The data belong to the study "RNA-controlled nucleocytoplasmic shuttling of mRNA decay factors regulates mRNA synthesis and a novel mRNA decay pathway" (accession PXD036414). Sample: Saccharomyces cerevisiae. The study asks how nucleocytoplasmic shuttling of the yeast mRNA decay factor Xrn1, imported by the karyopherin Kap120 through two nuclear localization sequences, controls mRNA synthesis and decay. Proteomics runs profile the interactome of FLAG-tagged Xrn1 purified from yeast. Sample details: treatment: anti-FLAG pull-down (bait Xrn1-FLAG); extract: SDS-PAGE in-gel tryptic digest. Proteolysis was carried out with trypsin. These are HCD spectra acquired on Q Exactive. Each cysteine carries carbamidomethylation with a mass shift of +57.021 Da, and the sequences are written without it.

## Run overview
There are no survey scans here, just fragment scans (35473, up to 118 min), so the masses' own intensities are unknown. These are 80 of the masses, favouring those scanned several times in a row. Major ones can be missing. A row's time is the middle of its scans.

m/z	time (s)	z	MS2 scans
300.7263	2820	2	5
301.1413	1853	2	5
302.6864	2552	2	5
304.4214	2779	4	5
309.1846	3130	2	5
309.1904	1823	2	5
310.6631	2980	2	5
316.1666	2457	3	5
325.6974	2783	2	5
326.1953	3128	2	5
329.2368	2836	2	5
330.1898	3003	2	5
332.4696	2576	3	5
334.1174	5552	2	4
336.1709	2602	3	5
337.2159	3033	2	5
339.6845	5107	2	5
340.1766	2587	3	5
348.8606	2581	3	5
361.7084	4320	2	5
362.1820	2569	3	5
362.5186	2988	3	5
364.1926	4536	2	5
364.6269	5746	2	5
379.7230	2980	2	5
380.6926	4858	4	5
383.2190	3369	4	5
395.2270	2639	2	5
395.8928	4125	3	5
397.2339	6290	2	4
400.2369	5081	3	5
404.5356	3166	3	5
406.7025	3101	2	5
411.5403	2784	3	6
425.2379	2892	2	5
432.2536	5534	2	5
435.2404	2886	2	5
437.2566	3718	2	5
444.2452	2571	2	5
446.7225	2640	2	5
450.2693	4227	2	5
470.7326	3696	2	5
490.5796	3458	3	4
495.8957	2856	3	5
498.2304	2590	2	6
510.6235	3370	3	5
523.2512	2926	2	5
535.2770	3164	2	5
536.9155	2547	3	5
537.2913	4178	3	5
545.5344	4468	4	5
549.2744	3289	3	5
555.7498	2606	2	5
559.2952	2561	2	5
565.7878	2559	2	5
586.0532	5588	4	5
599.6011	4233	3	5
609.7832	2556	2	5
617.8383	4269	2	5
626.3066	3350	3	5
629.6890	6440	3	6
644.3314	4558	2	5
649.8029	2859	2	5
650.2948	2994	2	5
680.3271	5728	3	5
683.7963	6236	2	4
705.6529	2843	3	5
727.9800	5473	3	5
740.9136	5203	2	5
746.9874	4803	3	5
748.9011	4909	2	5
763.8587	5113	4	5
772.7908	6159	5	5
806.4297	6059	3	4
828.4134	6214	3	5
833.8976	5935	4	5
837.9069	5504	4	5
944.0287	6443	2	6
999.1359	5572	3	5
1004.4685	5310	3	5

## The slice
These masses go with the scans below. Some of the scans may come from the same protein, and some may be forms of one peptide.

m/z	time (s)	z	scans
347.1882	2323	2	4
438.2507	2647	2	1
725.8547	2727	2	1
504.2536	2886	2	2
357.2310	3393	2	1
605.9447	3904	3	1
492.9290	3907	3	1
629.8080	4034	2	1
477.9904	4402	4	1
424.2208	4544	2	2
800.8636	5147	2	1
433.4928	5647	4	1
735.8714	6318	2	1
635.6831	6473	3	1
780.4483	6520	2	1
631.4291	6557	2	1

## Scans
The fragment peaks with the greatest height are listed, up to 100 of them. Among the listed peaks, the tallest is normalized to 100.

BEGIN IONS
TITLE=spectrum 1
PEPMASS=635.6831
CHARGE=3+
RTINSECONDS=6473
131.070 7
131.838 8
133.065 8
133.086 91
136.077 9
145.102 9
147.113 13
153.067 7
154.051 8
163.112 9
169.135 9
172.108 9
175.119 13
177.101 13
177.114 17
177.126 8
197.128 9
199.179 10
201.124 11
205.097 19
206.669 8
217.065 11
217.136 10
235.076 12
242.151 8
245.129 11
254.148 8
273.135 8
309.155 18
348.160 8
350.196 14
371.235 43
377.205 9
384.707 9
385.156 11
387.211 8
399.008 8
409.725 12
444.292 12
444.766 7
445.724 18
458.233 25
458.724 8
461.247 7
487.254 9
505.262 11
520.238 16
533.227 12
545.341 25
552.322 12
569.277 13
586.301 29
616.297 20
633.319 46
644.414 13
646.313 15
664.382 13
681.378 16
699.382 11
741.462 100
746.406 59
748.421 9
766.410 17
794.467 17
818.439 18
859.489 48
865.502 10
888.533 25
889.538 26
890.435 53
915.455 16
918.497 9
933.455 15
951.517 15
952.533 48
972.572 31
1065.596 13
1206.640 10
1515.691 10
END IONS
Fragment ions: [(147.113, "y1"), (377.205, "y3"), (505.262, "y4"), (633.319, "y5"), (746.406, "y6"), (859.489, "y7"), (972.572, "y8"), (1206.640, "y10"), (586.301, "b6"), (699.382, "b7"), (933.455, "b9"), (487.254, "y4-H2O"), (616.297, "y5-NH3"), (385.156, "b4-NH3"), (569.277, "b6-NH3"), (681.378, "b7-H2O"), (172.108, "a2"), (348.160, "internal LSM[Oxidation]")]
Peptide call: QAAMIALSM[Oxidation]ILIQQTEK, probability 90%
From: 26S proteasome regulatory subunit RPN2 (RPN2, P32565)

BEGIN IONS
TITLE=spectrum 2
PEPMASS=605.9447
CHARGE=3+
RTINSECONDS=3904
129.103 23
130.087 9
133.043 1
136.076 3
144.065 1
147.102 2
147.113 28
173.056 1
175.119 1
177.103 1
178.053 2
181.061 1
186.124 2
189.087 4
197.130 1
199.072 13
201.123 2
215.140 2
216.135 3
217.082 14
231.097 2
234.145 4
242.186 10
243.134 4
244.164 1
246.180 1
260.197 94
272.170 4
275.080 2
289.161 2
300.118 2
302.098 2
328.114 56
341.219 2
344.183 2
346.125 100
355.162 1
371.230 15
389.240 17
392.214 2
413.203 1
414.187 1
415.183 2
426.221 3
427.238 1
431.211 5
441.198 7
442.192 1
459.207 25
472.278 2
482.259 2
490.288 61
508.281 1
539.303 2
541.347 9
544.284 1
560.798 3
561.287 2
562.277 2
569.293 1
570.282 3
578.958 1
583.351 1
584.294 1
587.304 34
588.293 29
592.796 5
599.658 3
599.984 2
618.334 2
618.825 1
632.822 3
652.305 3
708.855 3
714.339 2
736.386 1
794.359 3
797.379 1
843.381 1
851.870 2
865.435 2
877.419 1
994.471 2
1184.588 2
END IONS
Fragment ions: [(175.119, "y1"), (289.161, "y2"), (426.221, "y3"), (539.303, "y4"), (1184.588, "y10"), (592.796, "y10^2"), (714.339, "y12^2"), (794.359, "y13^2"), (851.870, "y14^2"), (560.798, "y10-CH4SO^2"), (201.123, "a2"), (133.043, "imm(C(cam))")]
Peptide call: IDCNEPNSM[Oxidation]SLIHNR, probability 90%
From: DNA replication licensing factor MCM4 (MCM4, P30665)

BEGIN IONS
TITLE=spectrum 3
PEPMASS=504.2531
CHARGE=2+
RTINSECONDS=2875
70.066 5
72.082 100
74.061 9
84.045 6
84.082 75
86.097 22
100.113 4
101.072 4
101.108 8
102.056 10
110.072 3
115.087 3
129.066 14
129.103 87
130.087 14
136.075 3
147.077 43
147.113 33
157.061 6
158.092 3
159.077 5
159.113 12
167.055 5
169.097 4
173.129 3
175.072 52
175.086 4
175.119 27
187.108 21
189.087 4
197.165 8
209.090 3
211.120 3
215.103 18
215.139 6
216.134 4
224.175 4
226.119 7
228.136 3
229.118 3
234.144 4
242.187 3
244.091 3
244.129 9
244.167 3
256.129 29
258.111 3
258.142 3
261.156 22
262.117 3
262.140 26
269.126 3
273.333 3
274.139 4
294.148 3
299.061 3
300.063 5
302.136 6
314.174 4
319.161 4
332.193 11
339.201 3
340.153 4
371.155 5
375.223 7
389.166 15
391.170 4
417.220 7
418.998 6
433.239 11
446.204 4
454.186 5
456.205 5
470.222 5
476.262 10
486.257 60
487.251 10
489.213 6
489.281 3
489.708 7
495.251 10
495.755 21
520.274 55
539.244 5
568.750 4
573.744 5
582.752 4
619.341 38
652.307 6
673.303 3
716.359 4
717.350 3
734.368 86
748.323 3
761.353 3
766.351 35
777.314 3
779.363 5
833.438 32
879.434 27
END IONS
Fragment ions: [(147.113, "y1"), (261.156, "y2"), (332.193, "y3"), (433.239, "y4"), (520.274, "y5"), (619.341, "y6"), (734.368, "y7"), (833.438, "y8"), (417.220, "y8^2"), (175.072, "b2"), (274.139, "b3"), (389.166, "b4"), (129.103, "y1-H2O"), (130.087, "y1-NH3"), (244.129, "y2-NH3"), (716.359, "y7-H2O"), (157.061, "b2-H2O"), (256.129, "b3-H2O"), (371.155, "b4-H2O"), (470.222, "b5-H2O"), (147.077, "a2"), (495.251, "prec-H2O^2"), (159.113, "internal SV-CO"), (169.097, "internal SV-H2O"), (187.108, "internal SV"), (189.087, "internal ST"), (215.103, "internal VD"), (302.136, "internal SVD"), (314.174, "internal VDV"), (72.082, "imm(V)"), (74.061, "imm(T)"), (84.082, "imm(K-NH3)"), (101.108, "imm(K)")]
Peptide call: SSVDVSTANK, probability 99%
From: U3 small nucleolar RNA-associated protein 7 (UTP7, P40055)

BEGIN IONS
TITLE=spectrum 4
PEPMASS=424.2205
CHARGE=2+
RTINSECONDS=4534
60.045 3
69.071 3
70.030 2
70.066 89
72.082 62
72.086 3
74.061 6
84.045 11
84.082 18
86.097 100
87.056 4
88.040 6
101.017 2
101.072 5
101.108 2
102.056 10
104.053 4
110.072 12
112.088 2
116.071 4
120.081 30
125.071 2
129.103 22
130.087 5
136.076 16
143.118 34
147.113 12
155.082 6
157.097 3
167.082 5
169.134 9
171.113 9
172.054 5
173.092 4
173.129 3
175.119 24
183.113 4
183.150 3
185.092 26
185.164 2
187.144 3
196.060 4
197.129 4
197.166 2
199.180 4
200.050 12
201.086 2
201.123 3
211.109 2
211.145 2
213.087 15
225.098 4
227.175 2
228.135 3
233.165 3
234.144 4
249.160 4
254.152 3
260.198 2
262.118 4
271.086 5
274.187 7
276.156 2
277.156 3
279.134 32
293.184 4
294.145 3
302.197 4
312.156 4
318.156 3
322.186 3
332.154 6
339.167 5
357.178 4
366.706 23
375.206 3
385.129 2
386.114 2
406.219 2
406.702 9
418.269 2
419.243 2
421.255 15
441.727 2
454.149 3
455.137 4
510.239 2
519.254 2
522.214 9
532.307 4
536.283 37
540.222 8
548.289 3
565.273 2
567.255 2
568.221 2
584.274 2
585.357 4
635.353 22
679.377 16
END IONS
Fragment ions: [(175.119, "y1"), (274.187, "y2"), (421.255, "y3"), (536.283, "y4"), (635.353, "y5"), (366.706, "y6^2"), (213.087, "b2"), (312.156, "b3"), (519.254, "y4-NH3"), (294.145, "b3-H2O"), (88.040, "a1"), (185.092, "a2"), (70.066, "imm(P)"), (72.082, "imm(V)"), (112.088, "imm(R-NH3)"), (120.081, "imm(F)")]
Peptide call: DPVDFVR, probability 99%
From: 26S proteasome regulatory subunit RPN2 (RPN2, P32565)

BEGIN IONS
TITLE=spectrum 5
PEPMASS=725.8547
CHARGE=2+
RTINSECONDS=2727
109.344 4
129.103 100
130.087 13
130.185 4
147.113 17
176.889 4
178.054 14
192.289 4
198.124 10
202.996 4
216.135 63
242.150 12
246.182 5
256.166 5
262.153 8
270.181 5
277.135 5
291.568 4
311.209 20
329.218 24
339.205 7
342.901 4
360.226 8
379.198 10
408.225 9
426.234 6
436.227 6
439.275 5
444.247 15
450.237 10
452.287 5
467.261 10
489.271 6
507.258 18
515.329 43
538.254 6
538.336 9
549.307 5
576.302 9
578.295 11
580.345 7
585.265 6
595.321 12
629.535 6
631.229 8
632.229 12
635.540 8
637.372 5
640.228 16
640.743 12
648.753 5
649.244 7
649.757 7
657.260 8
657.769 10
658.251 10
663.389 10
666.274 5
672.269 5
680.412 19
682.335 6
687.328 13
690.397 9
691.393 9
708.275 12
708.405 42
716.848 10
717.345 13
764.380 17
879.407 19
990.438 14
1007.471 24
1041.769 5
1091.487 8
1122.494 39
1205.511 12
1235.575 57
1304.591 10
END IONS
Fragment ions: [(147.113, "y1"), (246.182, "y2"), (360.226, "y3"), (489.271, "y4"), (576.302, "y5"), (764.380, "y7"), (879.407, "y8"), (1007.471, "y9"), (1122.494, "y10"), (1235.575, "y11"), (682.335, "y12^2"), (216.135, "b2"), (329.218, "b3"), (444.247, "b4"), (687.328, "b6"), (1091.487, "b10"), (1304.591, "b12"), (129.103, "y1-H2O"), (130.087, "y1-NH3"), (990.438, "y9-NH3"), (198.124, "b2-H2O"), (311.209, "b3-H2O"), (426.234, "b4-H2O"), (716.848, "prec-H2O^2"), (717.345, "prec-NH3^2")]
Peptide call: SKLDQDSTSENVK, probability 99%
From: 26S proteasome regulatory subunit RPN2 (RPN2, P32565)

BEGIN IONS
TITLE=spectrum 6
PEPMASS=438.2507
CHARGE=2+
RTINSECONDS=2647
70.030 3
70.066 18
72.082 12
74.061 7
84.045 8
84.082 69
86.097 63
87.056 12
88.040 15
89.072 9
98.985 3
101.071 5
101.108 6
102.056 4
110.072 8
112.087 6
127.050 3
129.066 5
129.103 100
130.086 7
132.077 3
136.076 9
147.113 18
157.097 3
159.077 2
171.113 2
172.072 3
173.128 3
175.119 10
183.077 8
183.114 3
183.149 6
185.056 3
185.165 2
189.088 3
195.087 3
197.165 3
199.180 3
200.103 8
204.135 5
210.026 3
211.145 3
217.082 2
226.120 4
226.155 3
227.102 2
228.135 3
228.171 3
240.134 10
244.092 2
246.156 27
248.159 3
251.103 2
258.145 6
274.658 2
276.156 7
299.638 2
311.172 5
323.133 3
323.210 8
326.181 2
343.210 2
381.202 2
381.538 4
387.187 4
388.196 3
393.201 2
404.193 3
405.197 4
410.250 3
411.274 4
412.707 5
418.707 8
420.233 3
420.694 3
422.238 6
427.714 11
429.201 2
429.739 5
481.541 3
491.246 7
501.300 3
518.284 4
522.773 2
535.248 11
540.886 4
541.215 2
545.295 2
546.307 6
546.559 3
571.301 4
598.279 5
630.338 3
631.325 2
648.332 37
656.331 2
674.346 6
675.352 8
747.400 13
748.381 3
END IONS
Fragment ions: [(175.119, "y1"), (246.156, "y2"), (535.248, "y5"), (648.332, "y6"), (747.400, "y7"), (228.171, "b2"), (211.145, "b2-NH3"), (101.108, "a1"), (429.739, "prec-NH3^2"), (72.082, "imm(V)"), (84.082, "imm(K-NH3)"), (86.097, "imm(L/I)"), (88.040, "imm(D)"), (112.087, "imm(R-NH3)")]
Peptide call: KVISSDAR, probability 98%
From: Large ribosomal subunit protein uL2B (RPL2B, P0CX46)

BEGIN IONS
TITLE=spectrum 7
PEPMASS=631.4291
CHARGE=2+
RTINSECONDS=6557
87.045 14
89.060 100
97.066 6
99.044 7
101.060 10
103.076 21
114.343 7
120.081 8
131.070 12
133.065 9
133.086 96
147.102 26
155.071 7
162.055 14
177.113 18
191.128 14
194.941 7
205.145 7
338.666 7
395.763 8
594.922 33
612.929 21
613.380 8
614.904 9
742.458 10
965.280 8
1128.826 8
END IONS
Fragment ions: -
Peptide call: no reliable match

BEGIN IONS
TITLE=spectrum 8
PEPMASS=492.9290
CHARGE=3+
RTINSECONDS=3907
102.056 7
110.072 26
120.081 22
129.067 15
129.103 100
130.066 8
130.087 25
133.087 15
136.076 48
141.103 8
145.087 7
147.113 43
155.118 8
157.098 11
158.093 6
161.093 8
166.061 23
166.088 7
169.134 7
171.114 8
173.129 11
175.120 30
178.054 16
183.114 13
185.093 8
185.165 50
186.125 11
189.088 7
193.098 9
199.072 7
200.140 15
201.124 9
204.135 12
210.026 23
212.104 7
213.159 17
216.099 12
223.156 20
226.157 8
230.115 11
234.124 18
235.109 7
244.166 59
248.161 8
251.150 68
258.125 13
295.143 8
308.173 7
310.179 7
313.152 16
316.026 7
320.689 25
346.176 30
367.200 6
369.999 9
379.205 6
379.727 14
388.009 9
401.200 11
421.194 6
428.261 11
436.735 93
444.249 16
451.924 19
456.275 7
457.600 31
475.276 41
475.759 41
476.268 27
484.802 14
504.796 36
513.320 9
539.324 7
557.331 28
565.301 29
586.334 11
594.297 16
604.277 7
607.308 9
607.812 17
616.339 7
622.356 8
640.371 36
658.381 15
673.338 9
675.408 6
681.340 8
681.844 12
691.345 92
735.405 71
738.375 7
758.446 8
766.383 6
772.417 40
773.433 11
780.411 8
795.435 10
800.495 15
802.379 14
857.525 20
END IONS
Fragment ions: [(147.113, "y1"), (248.161, "y2"), (379.205, "y3"), (594.297, "y5"), (691.345, "y6"), (346.176, "y6^2"), (444.249, "b4"), (557.331, "b5"), (658.381, "b6"), (129.103, "y1-H2O"), (130.087, "y1-NH3"), (673.338, "y6-H2O"), (802.379, "y7-NH3"), (401.200, "y7-H2O^2"), (539.324, "b5-H2O"), (640.371, "b6-H2O"), (320.689, "b6-H2O^2")]
Peptide call: KLDSLTQPSQMTK, probability 99%
From: DNA-directed RNA polymerase I subunit RPA49 (RPA49, Q01080)

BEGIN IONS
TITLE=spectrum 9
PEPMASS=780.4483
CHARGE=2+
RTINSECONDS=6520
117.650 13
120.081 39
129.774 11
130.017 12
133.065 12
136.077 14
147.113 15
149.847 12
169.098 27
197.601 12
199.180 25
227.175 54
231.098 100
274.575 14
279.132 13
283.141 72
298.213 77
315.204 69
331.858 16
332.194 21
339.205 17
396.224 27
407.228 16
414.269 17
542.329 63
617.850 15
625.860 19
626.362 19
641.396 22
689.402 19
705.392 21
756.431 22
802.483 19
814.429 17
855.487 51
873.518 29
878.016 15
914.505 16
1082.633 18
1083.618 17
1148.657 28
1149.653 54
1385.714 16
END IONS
Fragment ions: -
Peptide call: no confident match

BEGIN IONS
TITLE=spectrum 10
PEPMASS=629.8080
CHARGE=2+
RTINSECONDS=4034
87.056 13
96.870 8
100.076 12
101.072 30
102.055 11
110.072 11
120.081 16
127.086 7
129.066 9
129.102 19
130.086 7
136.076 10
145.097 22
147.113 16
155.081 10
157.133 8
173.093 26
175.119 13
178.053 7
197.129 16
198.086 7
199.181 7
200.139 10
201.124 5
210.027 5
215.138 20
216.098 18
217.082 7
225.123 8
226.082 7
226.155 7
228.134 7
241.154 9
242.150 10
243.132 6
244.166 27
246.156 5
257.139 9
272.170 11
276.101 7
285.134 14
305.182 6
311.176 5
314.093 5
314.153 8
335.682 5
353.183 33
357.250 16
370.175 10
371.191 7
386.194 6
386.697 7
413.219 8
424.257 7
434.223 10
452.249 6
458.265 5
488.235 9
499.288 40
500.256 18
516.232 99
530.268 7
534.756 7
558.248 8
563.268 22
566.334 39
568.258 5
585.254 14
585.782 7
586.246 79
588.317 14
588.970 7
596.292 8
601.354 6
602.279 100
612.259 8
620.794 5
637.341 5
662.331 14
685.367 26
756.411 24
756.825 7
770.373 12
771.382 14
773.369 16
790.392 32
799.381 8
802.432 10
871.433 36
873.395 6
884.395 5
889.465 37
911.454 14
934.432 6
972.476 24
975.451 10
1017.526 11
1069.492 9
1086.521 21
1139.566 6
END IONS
Fragment ions: [(147.113, "y1"), (244.166, "y2"), (499.288, "y5"), (685.367, "y6"), (756.411, "y7"), (871.433, "y8"), (972.476, "y9"), (1086.521, "y10"), (173.093, "b2"), (129.102, "y1-H2O"), (130.086, "y1-NH3"), (226.155, "y2-H2O"), (424.257, "y4-H2O"), (1069.492, "y10-NH3"), (534.756, "y10-H2O^2"), (585.782, "y11-NH3^2"), (155.081, "b2-H2O"), (370.175, "b4-H2O"), (145.097, "a2"), (620.794, "prec-H2O^2"), (353.183, "internal GPTP"), (87.056, "imm(N)")]
Peptide call: ATNTDAWGPTPK, probability 99%
From: Epsin-5 (ENT5, Q03769)
Probably mixed in: ELQVQVEESAK [z=2] - b2 243.132, y3 305.182, b3 371.191, y4 434.223, y5 563.268, y7 790.392, y8 889.465, y9 1017.526

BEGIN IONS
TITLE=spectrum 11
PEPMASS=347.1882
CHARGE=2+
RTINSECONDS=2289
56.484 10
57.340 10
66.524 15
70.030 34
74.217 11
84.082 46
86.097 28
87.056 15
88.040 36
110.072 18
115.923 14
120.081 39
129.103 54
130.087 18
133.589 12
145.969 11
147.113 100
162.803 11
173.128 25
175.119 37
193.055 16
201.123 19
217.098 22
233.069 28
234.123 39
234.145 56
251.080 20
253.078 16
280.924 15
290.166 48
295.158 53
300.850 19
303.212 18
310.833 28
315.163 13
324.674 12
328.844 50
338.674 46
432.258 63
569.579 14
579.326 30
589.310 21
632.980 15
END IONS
Fragment ions: -
Peptide call: no reliable match

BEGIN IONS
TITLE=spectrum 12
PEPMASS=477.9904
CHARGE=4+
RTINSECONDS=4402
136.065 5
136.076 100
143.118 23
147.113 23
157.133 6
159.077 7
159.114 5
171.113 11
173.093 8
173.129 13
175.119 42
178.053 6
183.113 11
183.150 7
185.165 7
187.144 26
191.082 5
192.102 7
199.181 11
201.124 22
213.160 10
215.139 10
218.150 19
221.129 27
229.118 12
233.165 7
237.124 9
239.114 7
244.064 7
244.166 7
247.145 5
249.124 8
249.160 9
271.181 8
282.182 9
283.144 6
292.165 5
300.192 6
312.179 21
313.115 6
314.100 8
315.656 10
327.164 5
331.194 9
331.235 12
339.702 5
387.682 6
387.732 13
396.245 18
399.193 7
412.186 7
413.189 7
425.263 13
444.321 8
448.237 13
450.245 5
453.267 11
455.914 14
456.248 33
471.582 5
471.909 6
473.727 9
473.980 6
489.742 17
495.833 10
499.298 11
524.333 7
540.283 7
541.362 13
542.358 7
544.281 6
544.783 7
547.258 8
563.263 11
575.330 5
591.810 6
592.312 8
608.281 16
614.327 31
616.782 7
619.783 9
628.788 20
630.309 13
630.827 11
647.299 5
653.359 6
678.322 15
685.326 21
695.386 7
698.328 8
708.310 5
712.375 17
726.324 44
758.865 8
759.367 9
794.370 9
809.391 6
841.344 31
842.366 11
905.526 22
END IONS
Fragment ions: [(175.119, "y1"), (312.179, "y2"), (425.263, "y3"), (712.375, "y6"), (489.742, "y8^2"), (547.258, "y9^2"), (628.788, "y10^2"), (685.326, "y11^2"), (758.865, "y12^2"), (809.391, "y13^2"), (292.165, "b2"), (540.283, "b4"), (678.322, "b11^2"), (619.783, "y10-H2O^2"), (473.727, "prec-NH3^4"), (412.186, "internal YTF"), (136.076, "imm(Y)"), (473.980, "prec-NH3^4 13C"), (759.367, "y12^2 13C")]
Peptide call: KYTFIYDHEGTELHR, probability 90%
From: U3 small nucleolar RNA-associated protein 7 (UTP7, P40055)

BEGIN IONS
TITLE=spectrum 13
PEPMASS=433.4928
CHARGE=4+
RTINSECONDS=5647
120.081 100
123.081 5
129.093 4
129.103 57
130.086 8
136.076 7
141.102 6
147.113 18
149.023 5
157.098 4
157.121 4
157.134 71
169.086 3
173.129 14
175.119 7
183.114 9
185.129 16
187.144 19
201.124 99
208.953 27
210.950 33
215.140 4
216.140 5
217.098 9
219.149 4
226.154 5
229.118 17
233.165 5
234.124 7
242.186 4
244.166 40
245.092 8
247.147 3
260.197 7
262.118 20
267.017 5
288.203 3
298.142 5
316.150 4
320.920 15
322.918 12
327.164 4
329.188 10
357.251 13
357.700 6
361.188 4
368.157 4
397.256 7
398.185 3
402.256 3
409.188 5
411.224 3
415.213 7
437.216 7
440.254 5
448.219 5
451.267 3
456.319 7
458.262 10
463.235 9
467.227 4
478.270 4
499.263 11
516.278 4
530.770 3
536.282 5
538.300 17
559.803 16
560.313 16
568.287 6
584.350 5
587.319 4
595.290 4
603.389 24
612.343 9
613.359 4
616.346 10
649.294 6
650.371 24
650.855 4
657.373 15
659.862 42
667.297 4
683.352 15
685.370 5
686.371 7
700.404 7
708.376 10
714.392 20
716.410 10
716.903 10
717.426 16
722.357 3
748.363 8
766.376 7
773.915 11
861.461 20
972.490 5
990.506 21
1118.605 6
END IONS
Fragment ions: [(147.113, "y1"), (260.197, "y2"), (397.256, "y3"), (657.373, "y5"), (329.188, "y5^2"), (714.392, "y6"), (357.700, "y6^2"), (861.461, "y7"), (990.506, "y8"), (1118.605, "y9"), (559.803, "y9^2"), (616.346, "y10^2"), (659.862, "y11^2"), (716.410, "y12^2"), (773.915, "y13^2"), (516.278, "y13^3"), (185.129, "b2"), (613.359, "b6"), (129.103, "y1-H2O"), (130.086, "y1-NH3"), (242.186, "y2-H2O"), (972.490, "y8-H2O"), (650.855, "y11-H2O^2"), (157.134, "a2"), (298.142, "internal DLS-H2O"), (316.150, "internal DLS"), (398.185, "internal PYH"), (458.262, "internal SLKE"), (120.081, "imm(F)"), (136.076, "imm(Y)")]
Peptide call: ALDLSLKEFGPYHIK, probability 99%
From: U3 small nucleolar RNA-associated protein 7 (UTP7, P40055)

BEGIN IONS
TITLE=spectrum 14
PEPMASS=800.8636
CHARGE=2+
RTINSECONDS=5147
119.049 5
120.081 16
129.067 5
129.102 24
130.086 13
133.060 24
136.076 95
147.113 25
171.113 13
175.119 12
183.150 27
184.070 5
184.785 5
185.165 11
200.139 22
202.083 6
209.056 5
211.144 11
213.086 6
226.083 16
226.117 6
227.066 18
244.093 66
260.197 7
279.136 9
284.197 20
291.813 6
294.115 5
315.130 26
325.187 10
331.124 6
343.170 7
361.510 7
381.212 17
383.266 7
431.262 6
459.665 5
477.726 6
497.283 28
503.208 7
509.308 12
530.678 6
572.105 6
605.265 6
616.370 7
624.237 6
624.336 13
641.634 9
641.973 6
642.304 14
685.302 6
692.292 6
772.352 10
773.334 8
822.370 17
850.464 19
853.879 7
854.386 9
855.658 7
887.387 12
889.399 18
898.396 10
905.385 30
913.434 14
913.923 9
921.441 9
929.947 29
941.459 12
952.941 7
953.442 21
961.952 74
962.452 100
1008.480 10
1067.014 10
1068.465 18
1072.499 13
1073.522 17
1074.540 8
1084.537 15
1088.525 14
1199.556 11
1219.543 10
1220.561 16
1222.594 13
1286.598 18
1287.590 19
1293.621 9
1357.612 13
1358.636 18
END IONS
Fragment ions: [(147.113, "y1"), (260.197, "y2"), (616.370, "y5"), (850.464, "y7"), (1084.537, "y9"), (1199.556, "y10"), (1286.598, "y11"), (1357.612, "y12"), (244.093, "b2"), (315.130, "b3"), (129.102, "y1-H2O"), (130.086, "y1-NH3"), (1222.594, "y11-CH4SO"), (226.083, "b2-H2O"), (227.066, "b2-NH3"), (120.081, "imm(F)")]
Peptide call: DQASDSM[Oxidation]SFNELIK, probability 99%
From: DNA replication licensing factor MCM4 (MCM4, P30665)

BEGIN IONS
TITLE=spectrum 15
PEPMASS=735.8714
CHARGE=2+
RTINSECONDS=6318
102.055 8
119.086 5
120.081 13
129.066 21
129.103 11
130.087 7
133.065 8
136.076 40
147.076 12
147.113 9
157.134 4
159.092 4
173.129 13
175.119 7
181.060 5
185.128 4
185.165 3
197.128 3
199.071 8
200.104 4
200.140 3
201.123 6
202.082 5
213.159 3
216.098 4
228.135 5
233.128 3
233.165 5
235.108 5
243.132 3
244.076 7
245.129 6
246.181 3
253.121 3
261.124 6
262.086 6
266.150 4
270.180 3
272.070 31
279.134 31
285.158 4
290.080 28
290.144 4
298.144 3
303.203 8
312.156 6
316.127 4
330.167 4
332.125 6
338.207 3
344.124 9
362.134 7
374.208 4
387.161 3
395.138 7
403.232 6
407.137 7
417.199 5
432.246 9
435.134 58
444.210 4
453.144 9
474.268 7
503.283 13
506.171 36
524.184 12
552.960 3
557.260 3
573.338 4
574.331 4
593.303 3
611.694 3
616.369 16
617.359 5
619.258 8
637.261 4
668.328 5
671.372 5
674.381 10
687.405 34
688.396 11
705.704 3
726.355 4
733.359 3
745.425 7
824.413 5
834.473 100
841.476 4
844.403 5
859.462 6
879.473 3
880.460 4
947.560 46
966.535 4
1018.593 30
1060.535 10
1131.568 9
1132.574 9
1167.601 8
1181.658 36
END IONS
Fragment ions: [(147.113, "y1"), (246.181, "y2"), (303.203, "y3"), (432.246, "y4"), (503.283, "y5"), (616.369, "y6"), (687.405, "y7"), (834.473, "y8"), (947.560, "y9"), (1018.593, "y10"), (1181.658, "y11"), (290.080, "b2"), (453.144, "b3"), (524.184, "b4"), (637.261, "b5"), (129.103, "y1-H2O"), (130.087, "y1-NH3"), (272.070, "b2-H2O"), (435.134, "b3-H2O"), (506.171, "b4-H2O"), (619.258, "b5-H2O"), (102.055, "a1"), (262.086, "a2"), (157.134, "internal AI-CO"), (185.128, "internal AI"), (235.108, "internal YA"), (395.138, "internal CYA"), (403.232, "internal AIFA"), (120.081, "imm(F)"), (136.076, "imm(Y)")]
Peptide call: ECYAIFALAEGVK, probability 99%
From: Protein WHI3 (WHI3, P34761)

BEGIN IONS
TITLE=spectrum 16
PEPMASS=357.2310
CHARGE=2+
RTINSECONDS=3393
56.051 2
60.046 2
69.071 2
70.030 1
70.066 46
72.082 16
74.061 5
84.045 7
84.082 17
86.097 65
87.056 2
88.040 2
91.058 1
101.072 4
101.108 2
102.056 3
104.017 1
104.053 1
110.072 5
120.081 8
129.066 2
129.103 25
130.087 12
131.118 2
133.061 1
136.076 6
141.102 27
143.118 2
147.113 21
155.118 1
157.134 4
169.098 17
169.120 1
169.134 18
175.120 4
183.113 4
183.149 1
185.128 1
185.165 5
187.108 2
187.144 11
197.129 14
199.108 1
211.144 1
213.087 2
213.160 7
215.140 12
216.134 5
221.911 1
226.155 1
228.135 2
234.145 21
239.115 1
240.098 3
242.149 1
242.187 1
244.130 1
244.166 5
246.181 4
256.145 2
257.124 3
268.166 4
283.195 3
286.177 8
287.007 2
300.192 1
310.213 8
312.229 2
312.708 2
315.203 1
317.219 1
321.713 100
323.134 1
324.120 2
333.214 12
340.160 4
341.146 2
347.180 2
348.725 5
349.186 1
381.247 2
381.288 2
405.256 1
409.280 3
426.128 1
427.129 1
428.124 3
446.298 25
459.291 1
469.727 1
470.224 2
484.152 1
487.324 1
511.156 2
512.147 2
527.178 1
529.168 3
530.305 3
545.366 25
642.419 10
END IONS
Fragment ions: [(147.113, "y1"), (234.145, "y2"), (333.214, "y3"), (446.298, "y4"), (545.366, "y5"), (642.419, "y6"), (321.713, "y6^2"), (169.098, "b2"), (268.166, "b3"), (381.247, "b4"), (129.103, "y1-H2O"), (130.087, "y1-NH3"), (216.134, "y2-H2O"), (315.203, "y3-H2O"), (215.140, "y4-NH3^2"), (312.708, "y6-H2O^2"), (141.102, "a2"), (169.134, "internal PV-CO"), (185.165, "internal VL-CO"), (187.108, "internal VS"), (197.129, "internal PV"), (213.160, "internal VL"), (300.192, "internal LVS"), (310.213, "internal PVL"), (312.229, "internal VLV"), (409.280, "internal PVLV"), (60.046, "imm(S)"), (70.066, "imm(P)"), (72.082, "imm(V)"), (84.082, "imm(K-NH3)"), (86.097, "imm(L/I)"), (101.108, "imm(K)")]
Peptide call: APVLVSK, probability 99%
From: DNA-directed RNA polymerase I subunit RPA49 (RPA49, Q01080)

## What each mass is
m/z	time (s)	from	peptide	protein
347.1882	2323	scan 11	unknown	-
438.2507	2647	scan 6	KVISSDAR	RPL2B
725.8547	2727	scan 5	SKLDQDSTSENVK	RPN2
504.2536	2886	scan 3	SSVDVSTANK	UTP7
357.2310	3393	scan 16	APVLVSK	RPA49
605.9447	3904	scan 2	IDCNEPNSM[Oxidation]SLIHNR	MCM4
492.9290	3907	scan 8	KLDSLTQPSQMTK	RPA49
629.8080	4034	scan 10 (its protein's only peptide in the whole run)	ATNTDAWGPTPK	ENT5 (rests on one peptide)
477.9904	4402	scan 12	KYTFIYDHEGTELHR	UTP7
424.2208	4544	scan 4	DPVDFVR	RPN2
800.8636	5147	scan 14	DQASDSM[Oxidation]SFNELIK	MCM4
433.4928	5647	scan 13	ALDLSLKEFGPYHIK	UTP7
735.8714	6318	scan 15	ECYAIFALAEGVK	WHI3
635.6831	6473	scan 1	QAAMIALSM[Oxidation]ILIQQTEK	RPN2
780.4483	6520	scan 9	unknown	-
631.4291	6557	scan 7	unknown	-

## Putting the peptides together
- Scans 1, 4 and 5: 3 peptides of 26S proteasome regulatory subunit RPN2 (RPN2, P32565). These scans cover residues 172-184 and 647-670 of its 945 residues.
- Scans 2 and 14: 2 peptides of DNA replication licensing factor MCM4 (MCM4, P30665). These scans cover residues 374-388 and 875-888 of its 933 residues.
- Scans 3, 12 and 13: 3 peptides of U3 small nucleolar RNA-associated protein 7 (UTP7, P40055). These scans cover residues 93-117 and 172-186 of its 554 residues.
- Scans 8 and 16: 2 peptides of DNA-directed RNA polymerase I subunit RPA49 (RPA49, Q01080). These scans cover residues 93-99 and 246-258 of its 415 residues.